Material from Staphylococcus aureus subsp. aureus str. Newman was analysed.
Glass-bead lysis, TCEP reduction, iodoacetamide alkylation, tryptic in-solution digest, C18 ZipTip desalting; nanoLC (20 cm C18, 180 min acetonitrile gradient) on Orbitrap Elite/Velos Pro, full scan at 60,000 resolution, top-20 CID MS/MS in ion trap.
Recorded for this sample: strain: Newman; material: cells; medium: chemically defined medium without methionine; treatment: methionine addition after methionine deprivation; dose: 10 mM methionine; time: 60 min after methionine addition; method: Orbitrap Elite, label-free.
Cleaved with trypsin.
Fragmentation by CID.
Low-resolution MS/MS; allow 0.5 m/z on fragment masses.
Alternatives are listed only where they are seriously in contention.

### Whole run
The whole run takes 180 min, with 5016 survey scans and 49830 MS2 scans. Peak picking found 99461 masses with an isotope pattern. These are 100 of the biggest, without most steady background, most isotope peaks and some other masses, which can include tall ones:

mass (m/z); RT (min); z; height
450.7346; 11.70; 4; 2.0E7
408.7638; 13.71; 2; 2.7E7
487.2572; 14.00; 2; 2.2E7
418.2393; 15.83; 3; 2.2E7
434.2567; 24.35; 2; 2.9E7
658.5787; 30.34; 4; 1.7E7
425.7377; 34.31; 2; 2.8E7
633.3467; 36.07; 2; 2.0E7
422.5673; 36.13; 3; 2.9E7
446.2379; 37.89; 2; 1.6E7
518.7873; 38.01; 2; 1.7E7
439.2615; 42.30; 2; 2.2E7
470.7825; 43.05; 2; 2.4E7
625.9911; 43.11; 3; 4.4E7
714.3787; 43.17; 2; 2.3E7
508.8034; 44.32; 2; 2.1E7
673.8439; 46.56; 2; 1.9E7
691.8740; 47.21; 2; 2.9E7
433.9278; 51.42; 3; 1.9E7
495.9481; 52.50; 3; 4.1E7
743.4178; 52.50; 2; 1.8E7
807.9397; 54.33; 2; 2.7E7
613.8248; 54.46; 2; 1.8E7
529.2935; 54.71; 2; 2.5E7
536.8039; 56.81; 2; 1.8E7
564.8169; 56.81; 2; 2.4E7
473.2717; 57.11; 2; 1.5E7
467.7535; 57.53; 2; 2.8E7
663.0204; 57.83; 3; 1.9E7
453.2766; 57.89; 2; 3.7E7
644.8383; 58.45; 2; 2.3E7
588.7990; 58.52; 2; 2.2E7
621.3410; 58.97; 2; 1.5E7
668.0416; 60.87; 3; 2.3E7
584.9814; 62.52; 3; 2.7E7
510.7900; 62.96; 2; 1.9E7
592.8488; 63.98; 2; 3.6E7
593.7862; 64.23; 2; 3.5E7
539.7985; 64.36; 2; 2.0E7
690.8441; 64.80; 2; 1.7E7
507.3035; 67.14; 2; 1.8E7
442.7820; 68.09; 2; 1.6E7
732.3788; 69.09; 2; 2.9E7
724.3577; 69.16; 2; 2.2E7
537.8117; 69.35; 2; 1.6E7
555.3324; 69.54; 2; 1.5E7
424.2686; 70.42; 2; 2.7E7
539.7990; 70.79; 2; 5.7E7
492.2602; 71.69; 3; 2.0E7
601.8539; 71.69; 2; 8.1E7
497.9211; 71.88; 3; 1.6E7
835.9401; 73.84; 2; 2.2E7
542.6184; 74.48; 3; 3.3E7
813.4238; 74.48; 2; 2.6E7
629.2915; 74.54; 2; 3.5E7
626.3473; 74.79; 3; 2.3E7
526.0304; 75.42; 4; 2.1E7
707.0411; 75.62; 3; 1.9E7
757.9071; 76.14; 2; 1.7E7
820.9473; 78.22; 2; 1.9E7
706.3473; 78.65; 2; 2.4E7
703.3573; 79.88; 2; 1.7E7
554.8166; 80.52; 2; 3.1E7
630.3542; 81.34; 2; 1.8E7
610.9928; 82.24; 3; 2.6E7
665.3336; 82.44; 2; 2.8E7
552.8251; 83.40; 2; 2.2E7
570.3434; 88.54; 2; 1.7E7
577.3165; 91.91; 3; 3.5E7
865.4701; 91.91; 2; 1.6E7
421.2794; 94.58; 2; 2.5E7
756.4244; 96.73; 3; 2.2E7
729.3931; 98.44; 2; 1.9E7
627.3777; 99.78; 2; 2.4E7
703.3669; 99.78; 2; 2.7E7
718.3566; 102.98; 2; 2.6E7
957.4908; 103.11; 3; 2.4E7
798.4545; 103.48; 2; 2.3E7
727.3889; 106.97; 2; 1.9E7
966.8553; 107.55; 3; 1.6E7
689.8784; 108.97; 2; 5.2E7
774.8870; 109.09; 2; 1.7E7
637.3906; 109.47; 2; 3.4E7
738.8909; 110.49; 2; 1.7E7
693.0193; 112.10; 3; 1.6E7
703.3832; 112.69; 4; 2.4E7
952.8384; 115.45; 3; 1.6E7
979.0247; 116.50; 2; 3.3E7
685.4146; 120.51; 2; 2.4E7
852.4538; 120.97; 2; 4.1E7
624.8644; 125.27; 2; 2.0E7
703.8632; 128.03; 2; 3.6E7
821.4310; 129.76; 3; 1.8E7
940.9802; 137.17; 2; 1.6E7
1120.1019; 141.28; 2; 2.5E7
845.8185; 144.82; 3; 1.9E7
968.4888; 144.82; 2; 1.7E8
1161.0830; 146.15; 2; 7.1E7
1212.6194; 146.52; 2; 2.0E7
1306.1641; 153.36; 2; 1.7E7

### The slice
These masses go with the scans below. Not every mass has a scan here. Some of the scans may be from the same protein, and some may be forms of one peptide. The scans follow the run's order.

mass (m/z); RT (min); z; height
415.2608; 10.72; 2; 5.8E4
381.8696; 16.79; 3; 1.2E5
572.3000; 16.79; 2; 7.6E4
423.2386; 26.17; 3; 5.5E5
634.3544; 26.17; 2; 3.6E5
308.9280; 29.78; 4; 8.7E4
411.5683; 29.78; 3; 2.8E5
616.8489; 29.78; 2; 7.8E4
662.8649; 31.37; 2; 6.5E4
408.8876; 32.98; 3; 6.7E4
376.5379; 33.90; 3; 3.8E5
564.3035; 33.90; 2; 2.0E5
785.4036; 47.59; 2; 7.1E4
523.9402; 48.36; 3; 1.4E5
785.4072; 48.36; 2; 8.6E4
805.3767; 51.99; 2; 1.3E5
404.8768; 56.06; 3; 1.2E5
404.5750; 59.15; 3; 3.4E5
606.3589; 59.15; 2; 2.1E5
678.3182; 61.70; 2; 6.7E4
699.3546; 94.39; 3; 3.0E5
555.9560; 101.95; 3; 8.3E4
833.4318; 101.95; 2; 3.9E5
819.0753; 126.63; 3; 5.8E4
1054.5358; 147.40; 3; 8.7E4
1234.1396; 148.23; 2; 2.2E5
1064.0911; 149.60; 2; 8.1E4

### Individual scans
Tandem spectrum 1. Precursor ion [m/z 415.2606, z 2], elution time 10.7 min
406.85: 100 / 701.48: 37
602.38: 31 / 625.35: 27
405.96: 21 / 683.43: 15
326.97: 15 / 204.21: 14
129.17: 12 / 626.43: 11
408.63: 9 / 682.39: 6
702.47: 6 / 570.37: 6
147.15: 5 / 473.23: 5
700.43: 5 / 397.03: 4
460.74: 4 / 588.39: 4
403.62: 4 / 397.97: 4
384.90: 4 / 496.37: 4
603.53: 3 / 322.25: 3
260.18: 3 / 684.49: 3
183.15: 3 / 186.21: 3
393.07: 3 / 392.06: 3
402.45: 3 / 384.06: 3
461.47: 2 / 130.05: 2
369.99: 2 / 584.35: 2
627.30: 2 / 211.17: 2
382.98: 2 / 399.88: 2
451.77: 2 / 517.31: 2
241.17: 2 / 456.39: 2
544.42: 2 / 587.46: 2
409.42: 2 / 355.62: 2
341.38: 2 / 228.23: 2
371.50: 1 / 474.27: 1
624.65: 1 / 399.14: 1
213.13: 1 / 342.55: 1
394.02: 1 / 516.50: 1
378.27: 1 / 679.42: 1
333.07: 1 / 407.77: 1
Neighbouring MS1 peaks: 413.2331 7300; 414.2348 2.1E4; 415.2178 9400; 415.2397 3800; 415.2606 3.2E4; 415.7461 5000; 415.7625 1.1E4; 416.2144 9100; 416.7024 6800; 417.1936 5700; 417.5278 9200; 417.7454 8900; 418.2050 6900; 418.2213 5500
Peak assignments: 701.48 y7, 602.38 y6, 683.43 b7, 129.17 y1-H2O, 702.47 y7+i, 570.37 b6, 147.15 y1, 603.53 y6+i, 260.18 y2, 402.45 y4, 584.35 y6-H2O, 211.17 b2-NH3
Likeliest peptide: KVEAAAIK
Match confidence: 98%

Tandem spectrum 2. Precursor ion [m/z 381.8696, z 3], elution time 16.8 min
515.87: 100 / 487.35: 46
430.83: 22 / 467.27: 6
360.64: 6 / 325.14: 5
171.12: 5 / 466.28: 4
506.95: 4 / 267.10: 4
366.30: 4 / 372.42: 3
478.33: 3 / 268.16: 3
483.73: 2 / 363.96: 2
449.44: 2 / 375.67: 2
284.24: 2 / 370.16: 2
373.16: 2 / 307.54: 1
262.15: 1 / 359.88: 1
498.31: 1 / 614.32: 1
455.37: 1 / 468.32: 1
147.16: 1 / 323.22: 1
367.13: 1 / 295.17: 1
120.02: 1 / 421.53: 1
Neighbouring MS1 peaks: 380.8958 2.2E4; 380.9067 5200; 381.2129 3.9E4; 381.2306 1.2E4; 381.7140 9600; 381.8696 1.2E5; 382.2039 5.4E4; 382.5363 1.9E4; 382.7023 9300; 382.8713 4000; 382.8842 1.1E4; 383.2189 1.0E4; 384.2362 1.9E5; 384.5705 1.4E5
Peak assignments: 515.87 y9^2, 487.35 y8^2, 430.83 y7^2, 171.12 b2, 506.95 y9-H2O^2, 478.33 y8-H2O^2
Likeliest peptide: IGLSQM[+15.9949]HVSR
Match confidence: 99%

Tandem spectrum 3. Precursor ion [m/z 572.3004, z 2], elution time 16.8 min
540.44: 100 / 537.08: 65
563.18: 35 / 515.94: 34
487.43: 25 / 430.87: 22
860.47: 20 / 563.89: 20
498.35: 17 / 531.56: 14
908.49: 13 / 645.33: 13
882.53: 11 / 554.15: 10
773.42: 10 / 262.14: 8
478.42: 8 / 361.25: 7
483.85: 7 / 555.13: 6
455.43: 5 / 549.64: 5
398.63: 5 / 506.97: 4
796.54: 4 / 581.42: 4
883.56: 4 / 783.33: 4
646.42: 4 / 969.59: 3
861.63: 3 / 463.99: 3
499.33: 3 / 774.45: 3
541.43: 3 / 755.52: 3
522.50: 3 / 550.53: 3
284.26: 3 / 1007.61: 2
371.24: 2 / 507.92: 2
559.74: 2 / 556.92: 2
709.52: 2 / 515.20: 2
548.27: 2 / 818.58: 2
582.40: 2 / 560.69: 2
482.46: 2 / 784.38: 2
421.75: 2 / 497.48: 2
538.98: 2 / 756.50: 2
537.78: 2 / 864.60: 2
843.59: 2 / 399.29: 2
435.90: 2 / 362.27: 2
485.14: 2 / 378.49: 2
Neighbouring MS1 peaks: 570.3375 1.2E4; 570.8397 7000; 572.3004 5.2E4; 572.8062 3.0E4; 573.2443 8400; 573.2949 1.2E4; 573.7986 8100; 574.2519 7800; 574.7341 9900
The same neutral mass as scan 2, at another charge and at about the same time. Shared peaks include that scan's y7^2, y8^2 and y9^2.
Peak assignments: 563.18 precursor-H2O^2, 515.94 y9^2, 487.43 y8^2, 430.87 y7^2, 860.47 y7, 498.35 y4, 645.33 y5, 882.53 b8, 773.42 y6, 262.14 y2, 478.42 y8-H2O^2, 361.25 y3, 883.56 b8+i, 783.33 b7, 969.59 b9, 861.63 y7+i, 499.33 b5, 774.45 y6+i, 284.26 b3, 371.24 b4, 784.38 b7+i, 362.27 y3+i
Likeliest peptide: IGLSQM[+15.9949]HVSR
Match confidence: 99%

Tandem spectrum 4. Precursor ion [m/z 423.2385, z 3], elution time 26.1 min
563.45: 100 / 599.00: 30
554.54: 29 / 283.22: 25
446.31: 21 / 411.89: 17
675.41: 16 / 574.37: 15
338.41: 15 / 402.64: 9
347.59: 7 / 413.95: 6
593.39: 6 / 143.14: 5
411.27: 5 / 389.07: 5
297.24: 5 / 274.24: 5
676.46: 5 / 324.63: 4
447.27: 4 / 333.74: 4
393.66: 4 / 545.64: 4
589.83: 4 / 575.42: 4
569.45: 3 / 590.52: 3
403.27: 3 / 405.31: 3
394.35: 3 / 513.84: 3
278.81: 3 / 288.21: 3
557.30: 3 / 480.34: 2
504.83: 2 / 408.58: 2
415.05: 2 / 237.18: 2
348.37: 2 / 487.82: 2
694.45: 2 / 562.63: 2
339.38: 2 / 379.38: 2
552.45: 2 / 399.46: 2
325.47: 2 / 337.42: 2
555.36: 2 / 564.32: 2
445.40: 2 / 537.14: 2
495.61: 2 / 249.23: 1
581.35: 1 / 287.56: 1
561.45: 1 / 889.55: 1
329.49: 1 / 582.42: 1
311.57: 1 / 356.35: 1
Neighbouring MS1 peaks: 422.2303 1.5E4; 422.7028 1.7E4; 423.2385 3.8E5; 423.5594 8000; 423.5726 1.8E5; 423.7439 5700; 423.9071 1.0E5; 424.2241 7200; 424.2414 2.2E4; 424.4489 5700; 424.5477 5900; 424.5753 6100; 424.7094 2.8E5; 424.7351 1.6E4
Peak assignments: 563.45 y10^2, 599.00 y11^2, 554.54 y10-H2O^2, 446.31 y4, 411.89 b8^2, 675.41 y6, 574.37 y5, 338.41 y6^2, 402.64 b8-H2O^2, 593.39 b6, 143.14 b2, 297.24 b6^2, 447.27 y4+i, 513.84 y9^2, 557.30 y5-NH3, 480.34 b5, 694.45 b7, 889.55 y8
Likeliest peptide: AAVHTITQGLEK
Match confidence: 99%

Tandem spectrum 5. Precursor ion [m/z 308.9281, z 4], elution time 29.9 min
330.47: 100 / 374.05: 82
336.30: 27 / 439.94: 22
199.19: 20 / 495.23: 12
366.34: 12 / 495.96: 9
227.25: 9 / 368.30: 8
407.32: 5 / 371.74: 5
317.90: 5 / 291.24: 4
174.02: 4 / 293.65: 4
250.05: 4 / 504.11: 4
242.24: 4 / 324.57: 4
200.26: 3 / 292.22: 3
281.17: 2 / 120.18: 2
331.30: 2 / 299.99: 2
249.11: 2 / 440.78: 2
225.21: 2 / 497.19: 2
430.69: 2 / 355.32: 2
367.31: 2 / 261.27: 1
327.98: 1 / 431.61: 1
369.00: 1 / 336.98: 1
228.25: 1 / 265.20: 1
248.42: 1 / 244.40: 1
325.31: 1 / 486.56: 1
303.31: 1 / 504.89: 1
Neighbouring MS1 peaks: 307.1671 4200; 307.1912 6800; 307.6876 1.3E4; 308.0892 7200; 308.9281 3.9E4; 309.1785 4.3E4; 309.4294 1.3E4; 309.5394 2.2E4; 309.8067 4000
Peak assignments: 374.05 y9^3, 336.30 y8^3, 439.94 y7^2, 199.19 a2, 366.34 y6^2, 227.25 b2, 317.90 y5^2, 120.18 imm. F
Likeliest peptide: LLQFPHVHNK
Match confidence: 99%

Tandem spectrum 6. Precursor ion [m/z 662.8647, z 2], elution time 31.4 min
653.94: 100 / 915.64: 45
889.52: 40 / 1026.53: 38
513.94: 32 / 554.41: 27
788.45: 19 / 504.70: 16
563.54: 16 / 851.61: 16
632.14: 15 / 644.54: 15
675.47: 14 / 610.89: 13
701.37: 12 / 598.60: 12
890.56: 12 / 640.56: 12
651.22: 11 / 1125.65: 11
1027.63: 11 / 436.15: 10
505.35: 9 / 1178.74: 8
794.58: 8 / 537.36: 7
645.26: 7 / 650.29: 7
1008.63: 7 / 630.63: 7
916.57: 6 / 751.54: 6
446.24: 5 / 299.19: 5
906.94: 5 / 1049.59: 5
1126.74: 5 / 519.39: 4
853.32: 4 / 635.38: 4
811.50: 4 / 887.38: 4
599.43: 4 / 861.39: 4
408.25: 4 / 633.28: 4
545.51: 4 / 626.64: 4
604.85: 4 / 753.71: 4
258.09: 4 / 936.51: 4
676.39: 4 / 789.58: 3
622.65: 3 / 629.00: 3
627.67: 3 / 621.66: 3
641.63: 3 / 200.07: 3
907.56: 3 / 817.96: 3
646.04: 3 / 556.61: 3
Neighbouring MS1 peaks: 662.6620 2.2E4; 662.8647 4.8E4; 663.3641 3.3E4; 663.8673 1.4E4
Relative to scan 4, the neutral mass is about 57.02 Da heavier. The peaks in common include scan 4's y4, y6, y8, y9^2 and y10^2. Shifted by that mass: that scan's b2 to 200.07, b5 to 537.36, b6 to 650.29, b7 to 751.54.
Peak assignments: 653.94 precursor-H2O^2, 889.52 y8, 1026.53 y9, 513.94 y9^2, 554.41 y10-H2O^2, 788.45 y7, 563.54 y10^2, 675.47 y6, 890.56 y8+i, 1125.65 y10, 1027.63 y9+i, 436.15 b4, 1178.74 b11 or y11-H2O, 537.36 b5, 650.29 b6, 1008.63 y9-H2O, 751.54 b7, 446.24 y4, 299.19 b3, 1049.59 b10, 1126.74 y10+i, 519.39 b5-H2O, 861.39 b8-H2O, 408.25 a4, 258.09 y2-H2O, 936.51 b9, 676.39 y6+i, 789.58 y7+i, 200.07 b2
Likeliest peptide: [+57.0215]-AAVHTITQGLEK
Match confidence: 65%

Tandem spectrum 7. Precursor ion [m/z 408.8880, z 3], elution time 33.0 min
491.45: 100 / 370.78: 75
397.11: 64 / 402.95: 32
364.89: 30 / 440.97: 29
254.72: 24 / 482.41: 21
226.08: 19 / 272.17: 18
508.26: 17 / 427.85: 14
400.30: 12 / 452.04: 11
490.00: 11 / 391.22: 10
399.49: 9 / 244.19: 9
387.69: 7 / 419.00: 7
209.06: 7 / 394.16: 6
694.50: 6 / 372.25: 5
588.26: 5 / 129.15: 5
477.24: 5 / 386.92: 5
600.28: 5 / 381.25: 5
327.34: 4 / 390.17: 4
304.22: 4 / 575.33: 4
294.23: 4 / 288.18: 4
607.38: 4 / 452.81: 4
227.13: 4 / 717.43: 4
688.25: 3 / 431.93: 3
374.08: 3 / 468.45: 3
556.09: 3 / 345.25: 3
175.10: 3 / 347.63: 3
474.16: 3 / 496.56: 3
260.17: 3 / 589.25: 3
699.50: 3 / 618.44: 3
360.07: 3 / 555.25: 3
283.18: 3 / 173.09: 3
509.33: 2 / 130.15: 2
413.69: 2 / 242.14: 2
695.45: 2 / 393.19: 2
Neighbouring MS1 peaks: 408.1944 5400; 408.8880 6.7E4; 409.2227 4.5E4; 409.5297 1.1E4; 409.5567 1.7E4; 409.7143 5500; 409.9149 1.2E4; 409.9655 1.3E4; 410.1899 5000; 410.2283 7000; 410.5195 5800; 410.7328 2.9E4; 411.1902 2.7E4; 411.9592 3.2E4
Peak assignments: 491.45 y8^2, 370.78 y9^3, 402.95 precursor-H2O^3, 440.97 y7^2, 254.72 y4^2, 482.41 y8-H2O^2, 226.08 b2-H2O, 272.17 y2, 508.26 y4, 427.85 b7^2, 244.19 b2, 694.50 y6, 607.38 y5, 717.43 b6, 345.25 b3, 175.10 y1, 509.33 y4+i, 695.45 y6+i
Likeliest peptide: DKTWSVHVPR
Match confidence: 99%

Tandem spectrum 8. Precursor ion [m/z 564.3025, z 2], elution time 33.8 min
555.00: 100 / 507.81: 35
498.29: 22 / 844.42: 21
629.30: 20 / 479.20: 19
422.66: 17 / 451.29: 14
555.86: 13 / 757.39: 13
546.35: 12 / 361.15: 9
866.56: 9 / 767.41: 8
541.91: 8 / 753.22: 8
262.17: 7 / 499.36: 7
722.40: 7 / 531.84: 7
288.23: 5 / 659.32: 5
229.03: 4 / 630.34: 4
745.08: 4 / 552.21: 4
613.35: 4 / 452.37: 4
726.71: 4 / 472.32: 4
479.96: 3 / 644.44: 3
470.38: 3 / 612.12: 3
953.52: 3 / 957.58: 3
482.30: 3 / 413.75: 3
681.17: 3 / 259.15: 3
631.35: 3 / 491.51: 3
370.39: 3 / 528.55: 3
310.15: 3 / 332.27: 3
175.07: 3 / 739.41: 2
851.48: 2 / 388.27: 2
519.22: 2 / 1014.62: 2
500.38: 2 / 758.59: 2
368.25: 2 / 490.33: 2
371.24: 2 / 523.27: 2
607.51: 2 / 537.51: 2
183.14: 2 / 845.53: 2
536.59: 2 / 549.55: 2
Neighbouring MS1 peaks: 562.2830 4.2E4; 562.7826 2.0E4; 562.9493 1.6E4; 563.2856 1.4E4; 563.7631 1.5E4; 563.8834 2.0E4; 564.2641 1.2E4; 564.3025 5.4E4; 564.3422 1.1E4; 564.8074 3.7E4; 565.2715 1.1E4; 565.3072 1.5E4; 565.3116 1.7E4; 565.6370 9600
Compared with scan 3, the neutral mass is about 16.00 Da lighter. Recurring here: scan 3's b4, y2, y3 and y4. Shifted by that mass: scan 3's b7 to 767.41, b8 to 866.56, b9 to 953.52, y5 to 629.30, y6 to 757.39.
Peak assignments: 555.00 precursor-H2O^2, 507.81 y9^2, 498.29 y4, 844.42 y7, 629.30 y5, 479.20 y8^2, 422.66 y7^2, 757.39 y6, 361.15 y3, 866.56 b8, 767.41 b7, 262.17 y2, 613.35 b6-NH3, 953.52 b9, 957.58 y8, 482.30 b5-NH3, 175.07 y1, 1014.62 y9, 371.24 b4, 845.53 y7+i
Likeliest peptide: IGLSQMHVSR
Match confidence: 99%

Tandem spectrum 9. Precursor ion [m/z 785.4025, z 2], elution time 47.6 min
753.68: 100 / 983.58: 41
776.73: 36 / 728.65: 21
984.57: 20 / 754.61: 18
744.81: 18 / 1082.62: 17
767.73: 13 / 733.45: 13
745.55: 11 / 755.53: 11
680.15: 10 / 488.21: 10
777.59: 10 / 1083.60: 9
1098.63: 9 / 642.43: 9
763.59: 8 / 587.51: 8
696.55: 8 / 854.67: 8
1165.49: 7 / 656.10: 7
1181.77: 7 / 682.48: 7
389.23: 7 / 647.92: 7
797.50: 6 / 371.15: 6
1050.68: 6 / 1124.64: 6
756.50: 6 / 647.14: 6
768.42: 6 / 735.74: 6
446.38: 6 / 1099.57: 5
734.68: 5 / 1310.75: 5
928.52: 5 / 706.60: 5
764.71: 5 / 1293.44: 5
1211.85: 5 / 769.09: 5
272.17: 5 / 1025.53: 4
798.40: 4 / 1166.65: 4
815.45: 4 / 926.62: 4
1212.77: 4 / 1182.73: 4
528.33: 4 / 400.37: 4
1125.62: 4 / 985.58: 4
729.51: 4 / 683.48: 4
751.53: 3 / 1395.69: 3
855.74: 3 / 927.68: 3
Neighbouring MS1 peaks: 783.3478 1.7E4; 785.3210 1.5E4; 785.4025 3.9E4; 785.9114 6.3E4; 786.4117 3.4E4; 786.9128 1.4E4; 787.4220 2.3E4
Peak assignments: 983.58 y8, 776.73 precursor-H2O^2, 728.65 y12^2, 984.57 y8+i, 755.53 y6, 680.15 y11^2, 1098.63 y9, 642.43 y5, 854.67 y7, 797.50 b7-H2O, 756.50 y6+i, 1099.57 y9+i, 928.52 b8, 1211.85 y10, 272.17 y2, 1025.53 b9-NH3, 815.45 b7, 1212.77 y10+i, 528.33 y4, 400.37 y3, 1395.69 b12, 855.74 y7+i
Likeliest peptide: NPM[+15.9949]IDEVINQKPR
Match confidence: 90%

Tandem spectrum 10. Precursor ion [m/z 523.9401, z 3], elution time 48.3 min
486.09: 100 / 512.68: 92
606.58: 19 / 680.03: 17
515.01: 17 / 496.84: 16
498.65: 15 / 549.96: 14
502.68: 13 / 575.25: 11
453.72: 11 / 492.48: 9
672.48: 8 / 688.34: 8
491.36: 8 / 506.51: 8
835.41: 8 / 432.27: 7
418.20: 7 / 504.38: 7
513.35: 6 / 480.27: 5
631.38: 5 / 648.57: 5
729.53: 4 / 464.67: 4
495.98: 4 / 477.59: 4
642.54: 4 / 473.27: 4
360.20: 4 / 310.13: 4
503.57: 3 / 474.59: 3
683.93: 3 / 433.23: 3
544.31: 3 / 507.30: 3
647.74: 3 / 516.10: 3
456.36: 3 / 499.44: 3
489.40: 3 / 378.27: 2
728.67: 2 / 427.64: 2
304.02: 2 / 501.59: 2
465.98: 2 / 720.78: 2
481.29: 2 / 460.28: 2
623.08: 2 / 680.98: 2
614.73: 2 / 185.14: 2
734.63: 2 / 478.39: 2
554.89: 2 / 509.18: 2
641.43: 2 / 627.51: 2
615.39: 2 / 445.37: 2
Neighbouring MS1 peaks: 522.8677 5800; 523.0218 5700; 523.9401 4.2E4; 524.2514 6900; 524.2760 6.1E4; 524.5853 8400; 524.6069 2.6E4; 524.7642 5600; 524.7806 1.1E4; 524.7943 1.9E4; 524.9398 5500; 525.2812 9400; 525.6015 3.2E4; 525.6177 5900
Peak assignments: 486.09 y12^3, 512.68 b9-H2O^2, 606.58 y10^2, 680.03 y11^2, 549.96 y9^2, 453.72 y11^3, 492.48 y8^2, 378.27 y6^2
Likeliest peptide: NPM[+15.9949]IDEVINQKPR
Match confidence: 90%

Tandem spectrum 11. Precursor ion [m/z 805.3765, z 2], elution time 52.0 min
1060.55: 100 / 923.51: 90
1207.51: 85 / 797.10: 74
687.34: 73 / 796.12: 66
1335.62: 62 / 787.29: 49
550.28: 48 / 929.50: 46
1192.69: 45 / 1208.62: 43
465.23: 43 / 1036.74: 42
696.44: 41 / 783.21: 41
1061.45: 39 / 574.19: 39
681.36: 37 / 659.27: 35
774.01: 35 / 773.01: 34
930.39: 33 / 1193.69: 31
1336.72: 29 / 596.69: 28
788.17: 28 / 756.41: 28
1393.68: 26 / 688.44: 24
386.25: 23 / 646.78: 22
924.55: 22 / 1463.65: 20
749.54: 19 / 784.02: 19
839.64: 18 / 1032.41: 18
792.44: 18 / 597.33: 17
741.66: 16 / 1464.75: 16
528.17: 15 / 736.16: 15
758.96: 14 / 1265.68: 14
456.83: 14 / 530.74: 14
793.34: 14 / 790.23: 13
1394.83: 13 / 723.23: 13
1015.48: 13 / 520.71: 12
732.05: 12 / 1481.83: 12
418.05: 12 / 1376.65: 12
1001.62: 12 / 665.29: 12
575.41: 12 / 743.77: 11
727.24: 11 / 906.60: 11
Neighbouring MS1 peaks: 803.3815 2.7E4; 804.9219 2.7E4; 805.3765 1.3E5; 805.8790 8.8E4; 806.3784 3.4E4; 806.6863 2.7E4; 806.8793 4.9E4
Peak assignments: 1060.55 b9, 923.51 y7, 1207.51 b10, 687.34 b6, 796.12 precursor-H2O^2, 1335.62 b11, 550.28 y4, 929.50 b8, 1208.62 b10+i, 1036.74 y8, 1061.45 b9+i, 574.19 b5, 681.36 y5, 930.39 b8+i, 1336.72 b11+i, 1393.68 y11, 688.44 b6+i, 386.25 y3-NH3, 924.55 y7+i, 1463.65 b12, 792.44 y6-NH3, 1464.75 b12+i, 1265.68 y10, 1394.83 y11+i, 732.05 y12^2, 1376.65 y11-NH3
Likeliest peptide: M[+15.9949]S[-18.0106]QTQINQMFQQK
Match confidence: 80%
Could also be: M[+15.9949]SQT[-18.0106]QINQMFQQK [10%]

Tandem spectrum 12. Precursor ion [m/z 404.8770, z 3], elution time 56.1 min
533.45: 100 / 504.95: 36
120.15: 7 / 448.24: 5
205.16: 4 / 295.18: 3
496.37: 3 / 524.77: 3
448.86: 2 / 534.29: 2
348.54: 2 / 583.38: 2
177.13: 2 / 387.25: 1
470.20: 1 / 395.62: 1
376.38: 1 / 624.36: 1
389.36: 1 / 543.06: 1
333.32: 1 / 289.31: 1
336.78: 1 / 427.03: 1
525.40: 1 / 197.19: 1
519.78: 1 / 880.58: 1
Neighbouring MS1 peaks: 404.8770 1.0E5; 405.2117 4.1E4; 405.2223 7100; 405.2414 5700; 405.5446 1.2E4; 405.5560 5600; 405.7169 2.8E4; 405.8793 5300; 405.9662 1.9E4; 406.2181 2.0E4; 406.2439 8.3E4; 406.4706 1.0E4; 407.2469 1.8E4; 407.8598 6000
Peak assignments: 533.45 y8^2, 504.95 y7^2, 448.24 y6^2, 205.16 b2, 295.18 b5^2, 496.37 y3
Likeliest peptide: FGIRDQYWK
Match confidence: 99%

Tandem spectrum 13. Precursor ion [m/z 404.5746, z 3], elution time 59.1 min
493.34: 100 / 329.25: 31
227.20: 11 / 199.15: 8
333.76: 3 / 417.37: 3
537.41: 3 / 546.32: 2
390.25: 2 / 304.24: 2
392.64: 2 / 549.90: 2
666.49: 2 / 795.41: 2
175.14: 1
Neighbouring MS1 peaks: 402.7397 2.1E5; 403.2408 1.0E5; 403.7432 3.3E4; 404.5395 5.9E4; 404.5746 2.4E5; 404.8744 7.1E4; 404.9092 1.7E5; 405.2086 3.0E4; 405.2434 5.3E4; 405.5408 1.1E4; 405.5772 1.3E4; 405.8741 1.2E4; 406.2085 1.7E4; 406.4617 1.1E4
Peak assignments: 493.34 y8^2, 329.25 y8^3, 227.20 b2, 199.15 a2, 304.24 y2, 175.14 y1
Likeliest peptide: ILPILSDRER
Match confidence: 90%

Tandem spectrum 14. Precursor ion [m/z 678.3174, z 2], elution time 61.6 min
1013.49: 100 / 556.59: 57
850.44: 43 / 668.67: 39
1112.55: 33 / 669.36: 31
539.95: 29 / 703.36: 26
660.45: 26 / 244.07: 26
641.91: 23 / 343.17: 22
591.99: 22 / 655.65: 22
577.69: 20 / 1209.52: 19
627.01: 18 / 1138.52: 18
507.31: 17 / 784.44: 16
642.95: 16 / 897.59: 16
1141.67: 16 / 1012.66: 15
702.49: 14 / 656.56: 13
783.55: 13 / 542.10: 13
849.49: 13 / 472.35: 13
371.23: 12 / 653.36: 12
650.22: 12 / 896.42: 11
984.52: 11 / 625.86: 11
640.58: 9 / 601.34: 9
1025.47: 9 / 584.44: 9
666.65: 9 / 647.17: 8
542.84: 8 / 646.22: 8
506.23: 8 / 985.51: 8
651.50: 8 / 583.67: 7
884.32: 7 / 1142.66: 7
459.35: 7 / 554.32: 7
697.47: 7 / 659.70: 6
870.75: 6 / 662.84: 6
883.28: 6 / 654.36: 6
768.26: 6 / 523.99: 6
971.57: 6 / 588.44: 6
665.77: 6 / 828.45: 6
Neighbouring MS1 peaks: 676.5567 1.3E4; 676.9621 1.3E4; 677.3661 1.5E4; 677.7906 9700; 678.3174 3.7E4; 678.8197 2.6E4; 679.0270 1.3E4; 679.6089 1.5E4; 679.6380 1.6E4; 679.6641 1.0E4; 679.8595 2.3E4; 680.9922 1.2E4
Peak assignments: 1013.49 y8, 556.59 y9^2, 850.44 y7, 1112.55 y9, 669.36 precursor-H2O^2, 703.36 y6, 244.07 b2, 343.17 b3, 1209.52 b10, 1138.52 b9, 507.31 y8^2, 653.36 b5, 1025.47 b8, 506.23 b4, 459.35 y4, 654.36 b5+i, 768.26 b6, 588.44 y5
Likeliest peptide: GWVYM[+15.9949]DEQIAK
Match confidence: 99%

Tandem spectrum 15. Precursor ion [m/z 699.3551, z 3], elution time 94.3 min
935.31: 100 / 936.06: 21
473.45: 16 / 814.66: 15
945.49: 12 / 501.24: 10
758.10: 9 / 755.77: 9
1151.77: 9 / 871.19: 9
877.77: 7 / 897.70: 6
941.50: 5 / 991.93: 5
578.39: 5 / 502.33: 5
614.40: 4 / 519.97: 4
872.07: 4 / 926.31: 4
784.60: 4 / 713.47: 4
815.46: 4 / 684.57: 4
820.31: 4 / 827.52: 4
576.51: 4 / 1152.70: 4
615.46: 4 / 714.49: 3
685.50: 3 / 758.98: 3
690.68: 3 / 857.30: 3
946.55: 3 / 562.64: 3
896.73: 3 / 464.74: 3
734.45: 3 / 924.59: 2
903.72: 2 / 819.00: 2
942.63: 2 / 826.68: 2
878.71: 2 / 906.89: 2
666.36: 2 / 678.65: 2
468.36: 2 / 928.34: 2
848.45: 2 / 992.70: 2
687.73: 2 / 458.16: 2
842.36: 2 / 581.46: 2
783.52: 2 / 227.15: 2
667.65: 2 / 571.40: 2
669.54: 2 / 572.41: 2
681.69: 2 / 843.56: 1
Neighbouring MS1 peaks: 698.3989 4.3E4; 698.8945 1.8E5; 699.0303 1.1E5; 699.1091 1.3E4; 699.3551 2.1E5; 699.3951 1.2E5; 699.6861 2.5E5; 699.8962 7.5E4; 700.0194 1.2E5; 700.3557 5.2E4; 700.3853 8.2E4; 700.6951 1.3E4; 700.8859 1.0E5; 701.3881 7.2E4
Peak assignments: 945.49 y17-NH3^2 or y17-H2O^2, 827.52 y7
Likeliest peptide: [+42.0106]-M[+15.9949]GGYITMETLNSINIPKR
Match confidence: 60%

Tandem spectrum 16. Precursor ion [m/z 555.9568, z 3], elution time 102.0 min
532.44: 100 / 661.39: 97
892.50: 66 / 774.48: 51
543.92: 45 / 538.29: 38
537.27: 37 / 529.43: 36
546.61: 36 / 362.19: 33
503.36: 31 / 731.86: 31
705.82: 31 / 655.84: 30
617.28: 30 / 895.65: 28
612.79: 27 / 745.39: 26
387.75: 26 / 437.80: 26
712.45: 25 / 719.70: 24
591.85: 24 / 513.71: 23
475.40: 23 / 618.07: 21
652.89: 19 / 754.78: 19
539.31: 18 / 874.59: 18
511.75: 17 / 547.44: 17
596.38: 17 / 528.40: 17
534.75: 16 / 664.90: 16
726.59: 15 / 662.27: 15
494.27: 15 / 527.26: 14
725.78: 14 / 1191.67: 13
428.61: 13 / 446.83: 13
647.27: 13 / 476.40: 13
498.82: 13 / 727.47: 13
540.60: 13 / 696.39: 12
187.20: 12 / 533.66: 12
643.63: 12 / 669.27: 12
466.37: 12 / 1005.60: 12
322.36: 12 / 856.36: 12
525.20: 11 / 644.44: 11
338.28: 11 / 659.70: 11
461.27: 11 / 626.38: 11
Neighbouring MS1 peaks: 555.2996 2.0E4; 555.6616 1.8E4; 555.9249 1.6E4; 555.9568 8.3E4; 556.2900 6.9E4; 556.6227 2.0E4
Peak assignments: 532.44 y5, 661.39 y6, 892.50 b7, 774.48 y7, 362.19 y3, 503.36 b8^2, 655.84 y11^2, 745.39 b6, 387.75 y7^2, 437.80 b7-H2O^2, 712.45 y12^2, 591.85 y10^2, 475.40 y4, 652.89 b11^2, 511.75 y9^2, 596.38 b10^2, 662.27 y6+i, 494.27 b8-H2O^2, 1191.67 b10, 446.83 b7^2, 696.39 b12^2, 466.37 b4-H2O, 1005.60 b8 or y9-NH3, 338.28 b3-H2O, 461.27 y8^2, 626.38 b5-H2O
Likeliest peptide: EIIQC[+57.0215]TFIEGLSQK
Match confidence: 99%

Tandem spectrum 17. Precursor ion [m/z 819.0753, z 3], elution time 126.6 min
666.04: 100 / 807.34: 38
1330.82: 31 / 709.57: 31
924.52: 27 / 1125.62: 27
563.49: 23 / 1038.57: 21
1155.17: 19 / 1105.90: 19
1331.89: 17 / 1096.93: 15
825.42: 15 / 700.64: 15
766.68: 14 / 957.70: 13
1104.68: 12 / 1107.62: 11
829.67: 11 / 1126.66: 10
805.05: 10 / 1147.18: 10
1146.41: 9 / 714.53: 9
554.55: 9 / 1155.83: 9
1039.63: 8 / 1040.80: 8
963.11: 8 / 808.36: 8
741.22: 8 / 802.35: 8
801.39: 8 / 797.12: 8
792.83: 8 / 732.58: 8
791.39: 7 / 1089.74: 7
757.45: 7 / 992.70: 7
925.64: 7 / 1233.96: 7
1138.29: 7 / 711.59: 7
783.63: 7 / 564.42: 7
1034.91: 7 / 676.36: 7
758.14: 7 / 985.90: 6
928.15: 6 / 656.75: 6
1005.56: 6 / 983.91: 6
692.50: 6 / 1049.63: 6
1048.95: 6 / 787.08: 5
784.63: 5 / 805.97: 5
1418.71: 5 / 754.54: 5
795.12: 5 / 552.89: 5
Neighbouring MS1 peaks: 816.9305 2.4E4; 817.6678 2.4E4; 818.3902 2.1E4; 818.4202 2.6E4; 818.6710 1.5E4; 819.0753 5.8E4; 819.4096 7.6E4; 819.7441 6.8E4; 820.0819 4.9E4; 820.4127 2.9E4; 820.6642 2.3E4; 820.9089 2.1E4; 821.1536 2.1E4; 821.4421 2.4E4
Peak assignments: 666.04 y11^2, 807.34 b6-H2O or y14-H2O^2, 1330.82 y11, 709.57 y12^2, 924.52 b7, 1125.62 b9, 563.49 b9^2, 1038.57 b8, 1155.17 b19^2, 1105.90 b18^2, 1331.89 y11+i, 825.42 b6, 700.64 y12-H2O^2, 766.68 y13^2, 957.70 y8, 1104.68 y9, 1107.62 b9-H2O, 829.67 y7, 1126.66 b9+i, 805.05 b13-H2O^2, 714.53 y6, 1039.63 b8+i, 992.70 b16^2, 925.64 b7+i, 676.36 b11^2, 928.15 b15^2, 552.89 y9^2
Likeliest peptide: RDYEFNVNSPEFQDLELLVK
Match confidence: 99%

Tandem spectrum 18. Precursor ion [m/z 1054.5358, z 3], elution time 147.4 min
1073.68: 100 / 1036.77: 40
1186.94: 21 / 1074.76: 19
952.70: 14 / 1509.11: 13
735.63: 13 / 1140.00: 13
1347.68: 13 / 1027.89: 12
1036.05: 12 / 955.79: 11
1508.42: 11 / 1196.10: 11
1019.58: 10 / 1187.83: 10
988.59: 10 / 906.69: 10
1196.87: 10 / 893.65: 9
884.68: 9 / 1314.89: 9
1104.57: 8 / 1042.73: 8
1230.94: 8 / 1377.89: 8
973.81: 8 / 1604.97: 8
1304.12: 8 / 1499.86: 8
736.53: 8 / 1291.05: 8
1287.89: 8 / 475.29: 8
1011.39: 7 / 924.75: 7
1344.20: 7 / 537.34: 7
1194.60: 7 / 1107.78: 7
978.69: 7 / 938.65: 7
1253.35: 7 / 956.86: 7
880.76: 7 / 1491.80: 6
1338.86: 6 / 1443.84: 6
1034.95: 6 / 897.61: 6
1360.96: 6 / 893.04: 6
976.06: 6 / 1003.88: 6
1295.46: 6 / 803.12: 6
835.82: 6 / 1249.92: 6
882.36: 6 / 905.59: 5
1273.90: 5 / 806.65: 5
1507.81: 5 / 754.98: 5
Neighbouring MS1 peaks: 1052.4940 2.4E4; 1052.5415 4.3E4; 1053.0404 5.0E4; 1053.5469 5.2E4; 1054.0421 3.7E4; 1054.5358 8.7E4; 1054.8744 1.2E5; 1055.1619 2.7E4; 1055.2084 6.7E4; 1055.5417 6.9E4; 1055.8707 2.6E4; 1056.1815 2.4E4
Peak assignments: 1073.68 y9, 1186.94 y10, 1074.76 y9+i, 735.63 y6, 1140.00 y19^2, 955.79 b9, 1508.42 b26^2, 1196.10 y20^2, 1187.83 y10+i, 988.59 b17^2, 884.68 b8, 1314.89 y11, 1042.73 a10, 1230.94 b11, 1377.89 b12, 1604.97 b14, 1304.12 y22^2, 736.53 y6+i, 1287.89 b22^2, 475.29 y4, 924.75 b16^2, 938.65 b9-NH3, 1253.35 y21^2, 956.86 b9+i, 1491.80 b13, 1443.84 y12, 803.12 b14^2
Likeliest peptide: LQNISTNLADC[+57.0215]FNLNEQLPLQFLDNVK
Match confidence: 99%

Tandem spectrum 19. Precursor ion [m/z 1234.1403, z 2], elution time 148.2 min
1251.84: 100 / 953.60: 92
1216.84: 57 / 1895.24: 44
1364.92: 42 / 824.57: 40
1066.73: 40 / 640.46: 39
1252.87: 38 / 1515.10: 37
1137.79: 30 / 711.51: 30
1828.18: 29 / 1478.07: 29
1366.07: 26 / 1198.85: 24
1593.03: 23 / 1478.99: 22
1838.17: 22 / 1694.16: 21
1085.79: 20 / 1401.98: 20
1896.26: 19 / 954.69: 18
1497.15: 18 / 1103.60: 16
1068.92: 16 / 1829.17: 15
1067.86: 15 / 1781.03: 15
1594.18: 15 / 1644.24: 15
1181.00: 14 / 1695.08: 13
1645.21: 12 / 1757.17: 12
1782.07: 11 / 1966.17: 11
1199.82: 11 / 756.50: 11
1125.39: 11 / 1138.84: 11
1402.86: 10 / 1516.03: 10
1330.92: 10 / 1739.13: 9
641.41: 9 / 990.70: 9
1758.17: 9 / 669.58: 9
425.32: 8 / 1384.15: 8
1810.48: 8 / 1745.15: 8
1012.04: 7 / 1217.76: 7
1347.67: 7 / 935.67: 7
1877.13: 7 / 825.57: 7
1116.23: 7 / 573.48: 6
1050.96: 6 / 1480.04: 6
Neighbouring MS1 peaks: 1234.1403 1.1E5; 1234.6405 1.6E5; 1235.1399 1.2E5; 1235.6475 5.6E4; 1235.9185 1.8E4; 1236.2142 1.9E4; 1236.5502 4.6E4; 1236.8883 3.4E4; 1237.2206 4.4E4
Peak assignments: 1251.84 y11, 953.60 y8, 1216.84 b13, 1895.24 y18, 1364.92 y12, 824.57 y7, 1066.73 y9, 640.46 y5, 1252.87 y11+i, 1515.10 b16, 1137.79 y10, 711.51 y6, 1828.18 b19, 1478.07 y13, 1366.07 y12+i, 1198.85 b13-H2O or y23^2, 1593.03 y14, 1478.99 y13+i, 1838.17 y17, 1694.16 y15, 1085.79 b12-H2O, 1401.98 b15, 1896.26 y18+i, 954.69 y8+i, 1068.92 y21^2, 1829.17 b19+i, 1067.86 y9+i, 1781.03 y16, 1594.18 y14+i, 1695.08 y15+i, 1757.17 b18, 1782.07 y16+i, 1966.17 y19, 756.50 b9-H2O, 1125.39 y22^2, 1138.84 y10+i, 1402.86 b15+i, 1516.03 b16+i, 1330.92 b14, 1739.13 b18-H2O, 641.41 y5+i, 990.70 b11, 1758.17 b18+i, 669.58 b8-H2O, 425.32 y3, 1012.04 y20^2, 1217.76 b13+i, 935.67 y8-H2O, 1877.13 y18-H2O, 825.57 y7+i, 1116.23 y22-H2O^2, 573.48 b6
Likeliest peptide: AFLLGAGGSTDLINAIELASQYDK
Match confidence: 99%

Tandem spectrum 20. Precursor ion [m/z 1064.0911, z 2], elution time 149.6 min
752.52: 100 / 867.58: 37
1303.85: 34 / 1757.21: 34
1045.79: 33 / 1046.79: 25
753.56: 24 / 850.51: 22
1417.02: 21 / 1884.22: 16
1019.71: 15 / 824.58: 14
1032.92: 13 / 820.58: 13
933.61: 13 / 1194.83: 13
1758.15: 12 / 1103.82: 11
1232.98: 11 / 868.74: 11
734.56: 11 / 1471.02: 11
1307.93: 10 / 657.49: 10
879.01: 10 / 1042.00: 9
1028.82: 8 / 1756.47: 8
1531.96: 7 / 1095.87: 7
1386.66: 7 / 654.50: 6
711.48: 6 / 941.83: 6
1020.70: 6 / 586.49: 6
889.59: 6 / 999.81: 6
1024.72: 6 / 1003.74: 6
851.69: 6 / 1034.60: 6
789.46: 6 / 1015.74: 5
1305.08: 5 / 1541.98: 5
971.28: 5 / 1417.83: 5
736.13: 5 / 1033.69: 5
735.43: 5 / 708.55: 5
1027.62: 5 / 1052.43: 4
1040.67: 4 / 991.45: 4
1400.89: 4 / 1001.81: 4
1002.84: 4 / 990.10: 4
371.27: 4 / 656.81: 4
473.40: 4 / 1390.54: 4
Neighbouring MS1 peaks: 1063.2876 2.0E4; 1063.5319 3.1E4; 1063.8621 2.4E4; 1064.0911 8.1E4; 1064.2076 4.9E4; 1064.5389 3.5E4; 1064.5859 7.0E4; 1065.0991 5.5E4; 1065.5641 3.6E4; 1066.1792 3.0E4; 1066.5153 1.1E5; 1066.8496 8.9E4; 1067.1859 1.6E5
Peak assignments: 867.58 a8, 1303.85 y12, 1757.21 y16, 1417.02 y13, 1884.22 b17, 824.58 b7, 1032.92 y9, 820.58 y7, 933.61 y8, 1194.83 b11, 1758.15 y16+i, 1103.82 y10, 1232.98 y11, 1471.02 b13, 1307.93 b12, 657.49 y6, 1531.96 y14, 1095.87 b10, 711.48 b6, 586.49 y5, 1024.72 b9, 1015.74 y9-NH3, 1541.98 b14, 1417.83 y13+i, 736.13 b13^2, 371.27 b3, 473.40 y4
Likeliest peptide: KLEPQDIAEAVLYALTQPK
Match confidence: 99%

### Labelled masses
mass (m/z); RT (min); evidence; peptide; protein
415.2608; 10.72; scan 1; KVEAAAIK; Ribosome biogenesis GTPase A (A0A0H3KCE7)
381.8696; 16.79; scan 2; IGLSQM[+15.9949]HVSR; sigB
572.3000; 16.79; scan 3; IGLSQM[+15.9949]HVSR; sigB
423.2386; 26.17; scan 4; AAVHTITQGLEK; NAD-dependent epimerase/dehydratase (A0A0H3KAF8)
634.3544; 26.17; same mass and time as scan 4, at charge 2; AAVHTITQGLEK; NAD-dependent epimerase/dehydratase (A0A0H3KAF8)
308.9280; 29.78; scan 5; LLQFPHVHNK; dltD
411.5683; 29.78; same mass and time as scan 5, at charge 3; LLQFPHVHNK; dltD
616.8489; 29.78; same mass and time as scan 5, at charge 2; LLQFPHVHNK; dltD
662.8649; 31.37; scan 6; [+57.0215]-AAVHTITQGLEK (uncertain); NAD-dependent epimerase/dehydratase (A0A0H3KAF8), if the peptide is right
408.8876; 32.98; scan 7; DKTWSVHVPR; sigB
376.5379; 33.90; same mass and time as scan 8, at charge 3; IGLSQMHVSR; sigB
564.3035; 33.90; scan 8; IGLSQMHVSR; sigB
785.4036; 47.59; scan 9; NPM[+15.9949]IDEVINQKPR; Ribosome biogenesis GTPase A (A0A0H3KCE7)
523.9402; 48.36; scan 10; NPM[+15.9949]IDEVINQKPR; Ribosome biogenesis GTPase A (A0A0H3KCE7)
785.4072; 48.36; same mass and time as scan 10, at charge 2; NPM[+15.9949]IDEVINQKPR; Ribosome biogenesis GTPase A (A0A0H3KCE7)
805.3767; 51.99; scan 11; M[+15.9949]S[-18.0106]QTQINQMFQQK (site uncertain); dltD
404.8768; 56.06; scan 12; FGIRDQYWK; dltD
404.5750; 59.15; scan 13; ILPILSDRER; sigB
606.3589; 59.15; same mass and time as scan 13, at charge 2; ILPILSDRER; sigB
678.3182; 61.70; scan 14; GWVYM[+15.9949]DEQIAK; dltD
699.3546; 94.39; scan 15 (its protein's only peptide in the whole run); [+42.0106]-M[+15.9949]GGYITMETLNSINIPKR (uncertain); nnrD, if the peptide is right (rests on one peptide)
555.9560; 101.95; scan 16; EIIQC[+57.0215]TFIEGLSQK; sigB
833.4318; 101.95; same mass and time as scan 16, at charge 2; EIIQC[+57.0215]TFIEGLSQK; sigB
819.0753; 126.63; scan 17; RDYEFNVNSPEFQDLELLVK; dltD
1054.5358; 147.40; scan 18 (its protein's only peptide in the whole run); LQNISTNLADC[+57.0215]FNLNEQLPLQFLDNVK; Haloacid dehalogenase-like hydrolase (A0A0H3K918) (rests on one peptide)
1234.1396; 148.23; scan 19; AFLLGAGGSTDLINAIELASQYDK; dltD
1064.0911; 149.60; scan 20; KLEPQDIAEAVLYALTQPK; NAD-dependent epimerase/dehydratase (A0A0H3KAF8)

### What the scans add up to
- Scans 1, 9 and 10: 2 peptides of Ribosome biogenesis GTPase A (NWMN_1153, A0A0H3KCE7). These scans cover residues 41-53 and 95-102 of its 294 residues.
- Scans 2, 3, 7, 8, 13 and 16: 4 peptides of RNA polymerase sigma factor (sigB, A0A0H3K9K0). These scans cover residues 101-110, 203-226 and 232-241 of its 256 residues.
- Scans 4 and 20: 2 peptides of NAD-dependent epimerase/dehydratase (NWMN_2375, A0A0H3KAF8). These scans cover residues 158-169 and 201-219 of its 231 residues. Scan 6 may belong here too.
- Scans 5, 11, 12, 14, 17 and 19: 6 peptides of Protein DltD (dltD, A0A0H3K6Z5). These scans cover residues 93-116, 145-157, 171-180, 256-264, 275-294 and 366-376 of its 391 residues.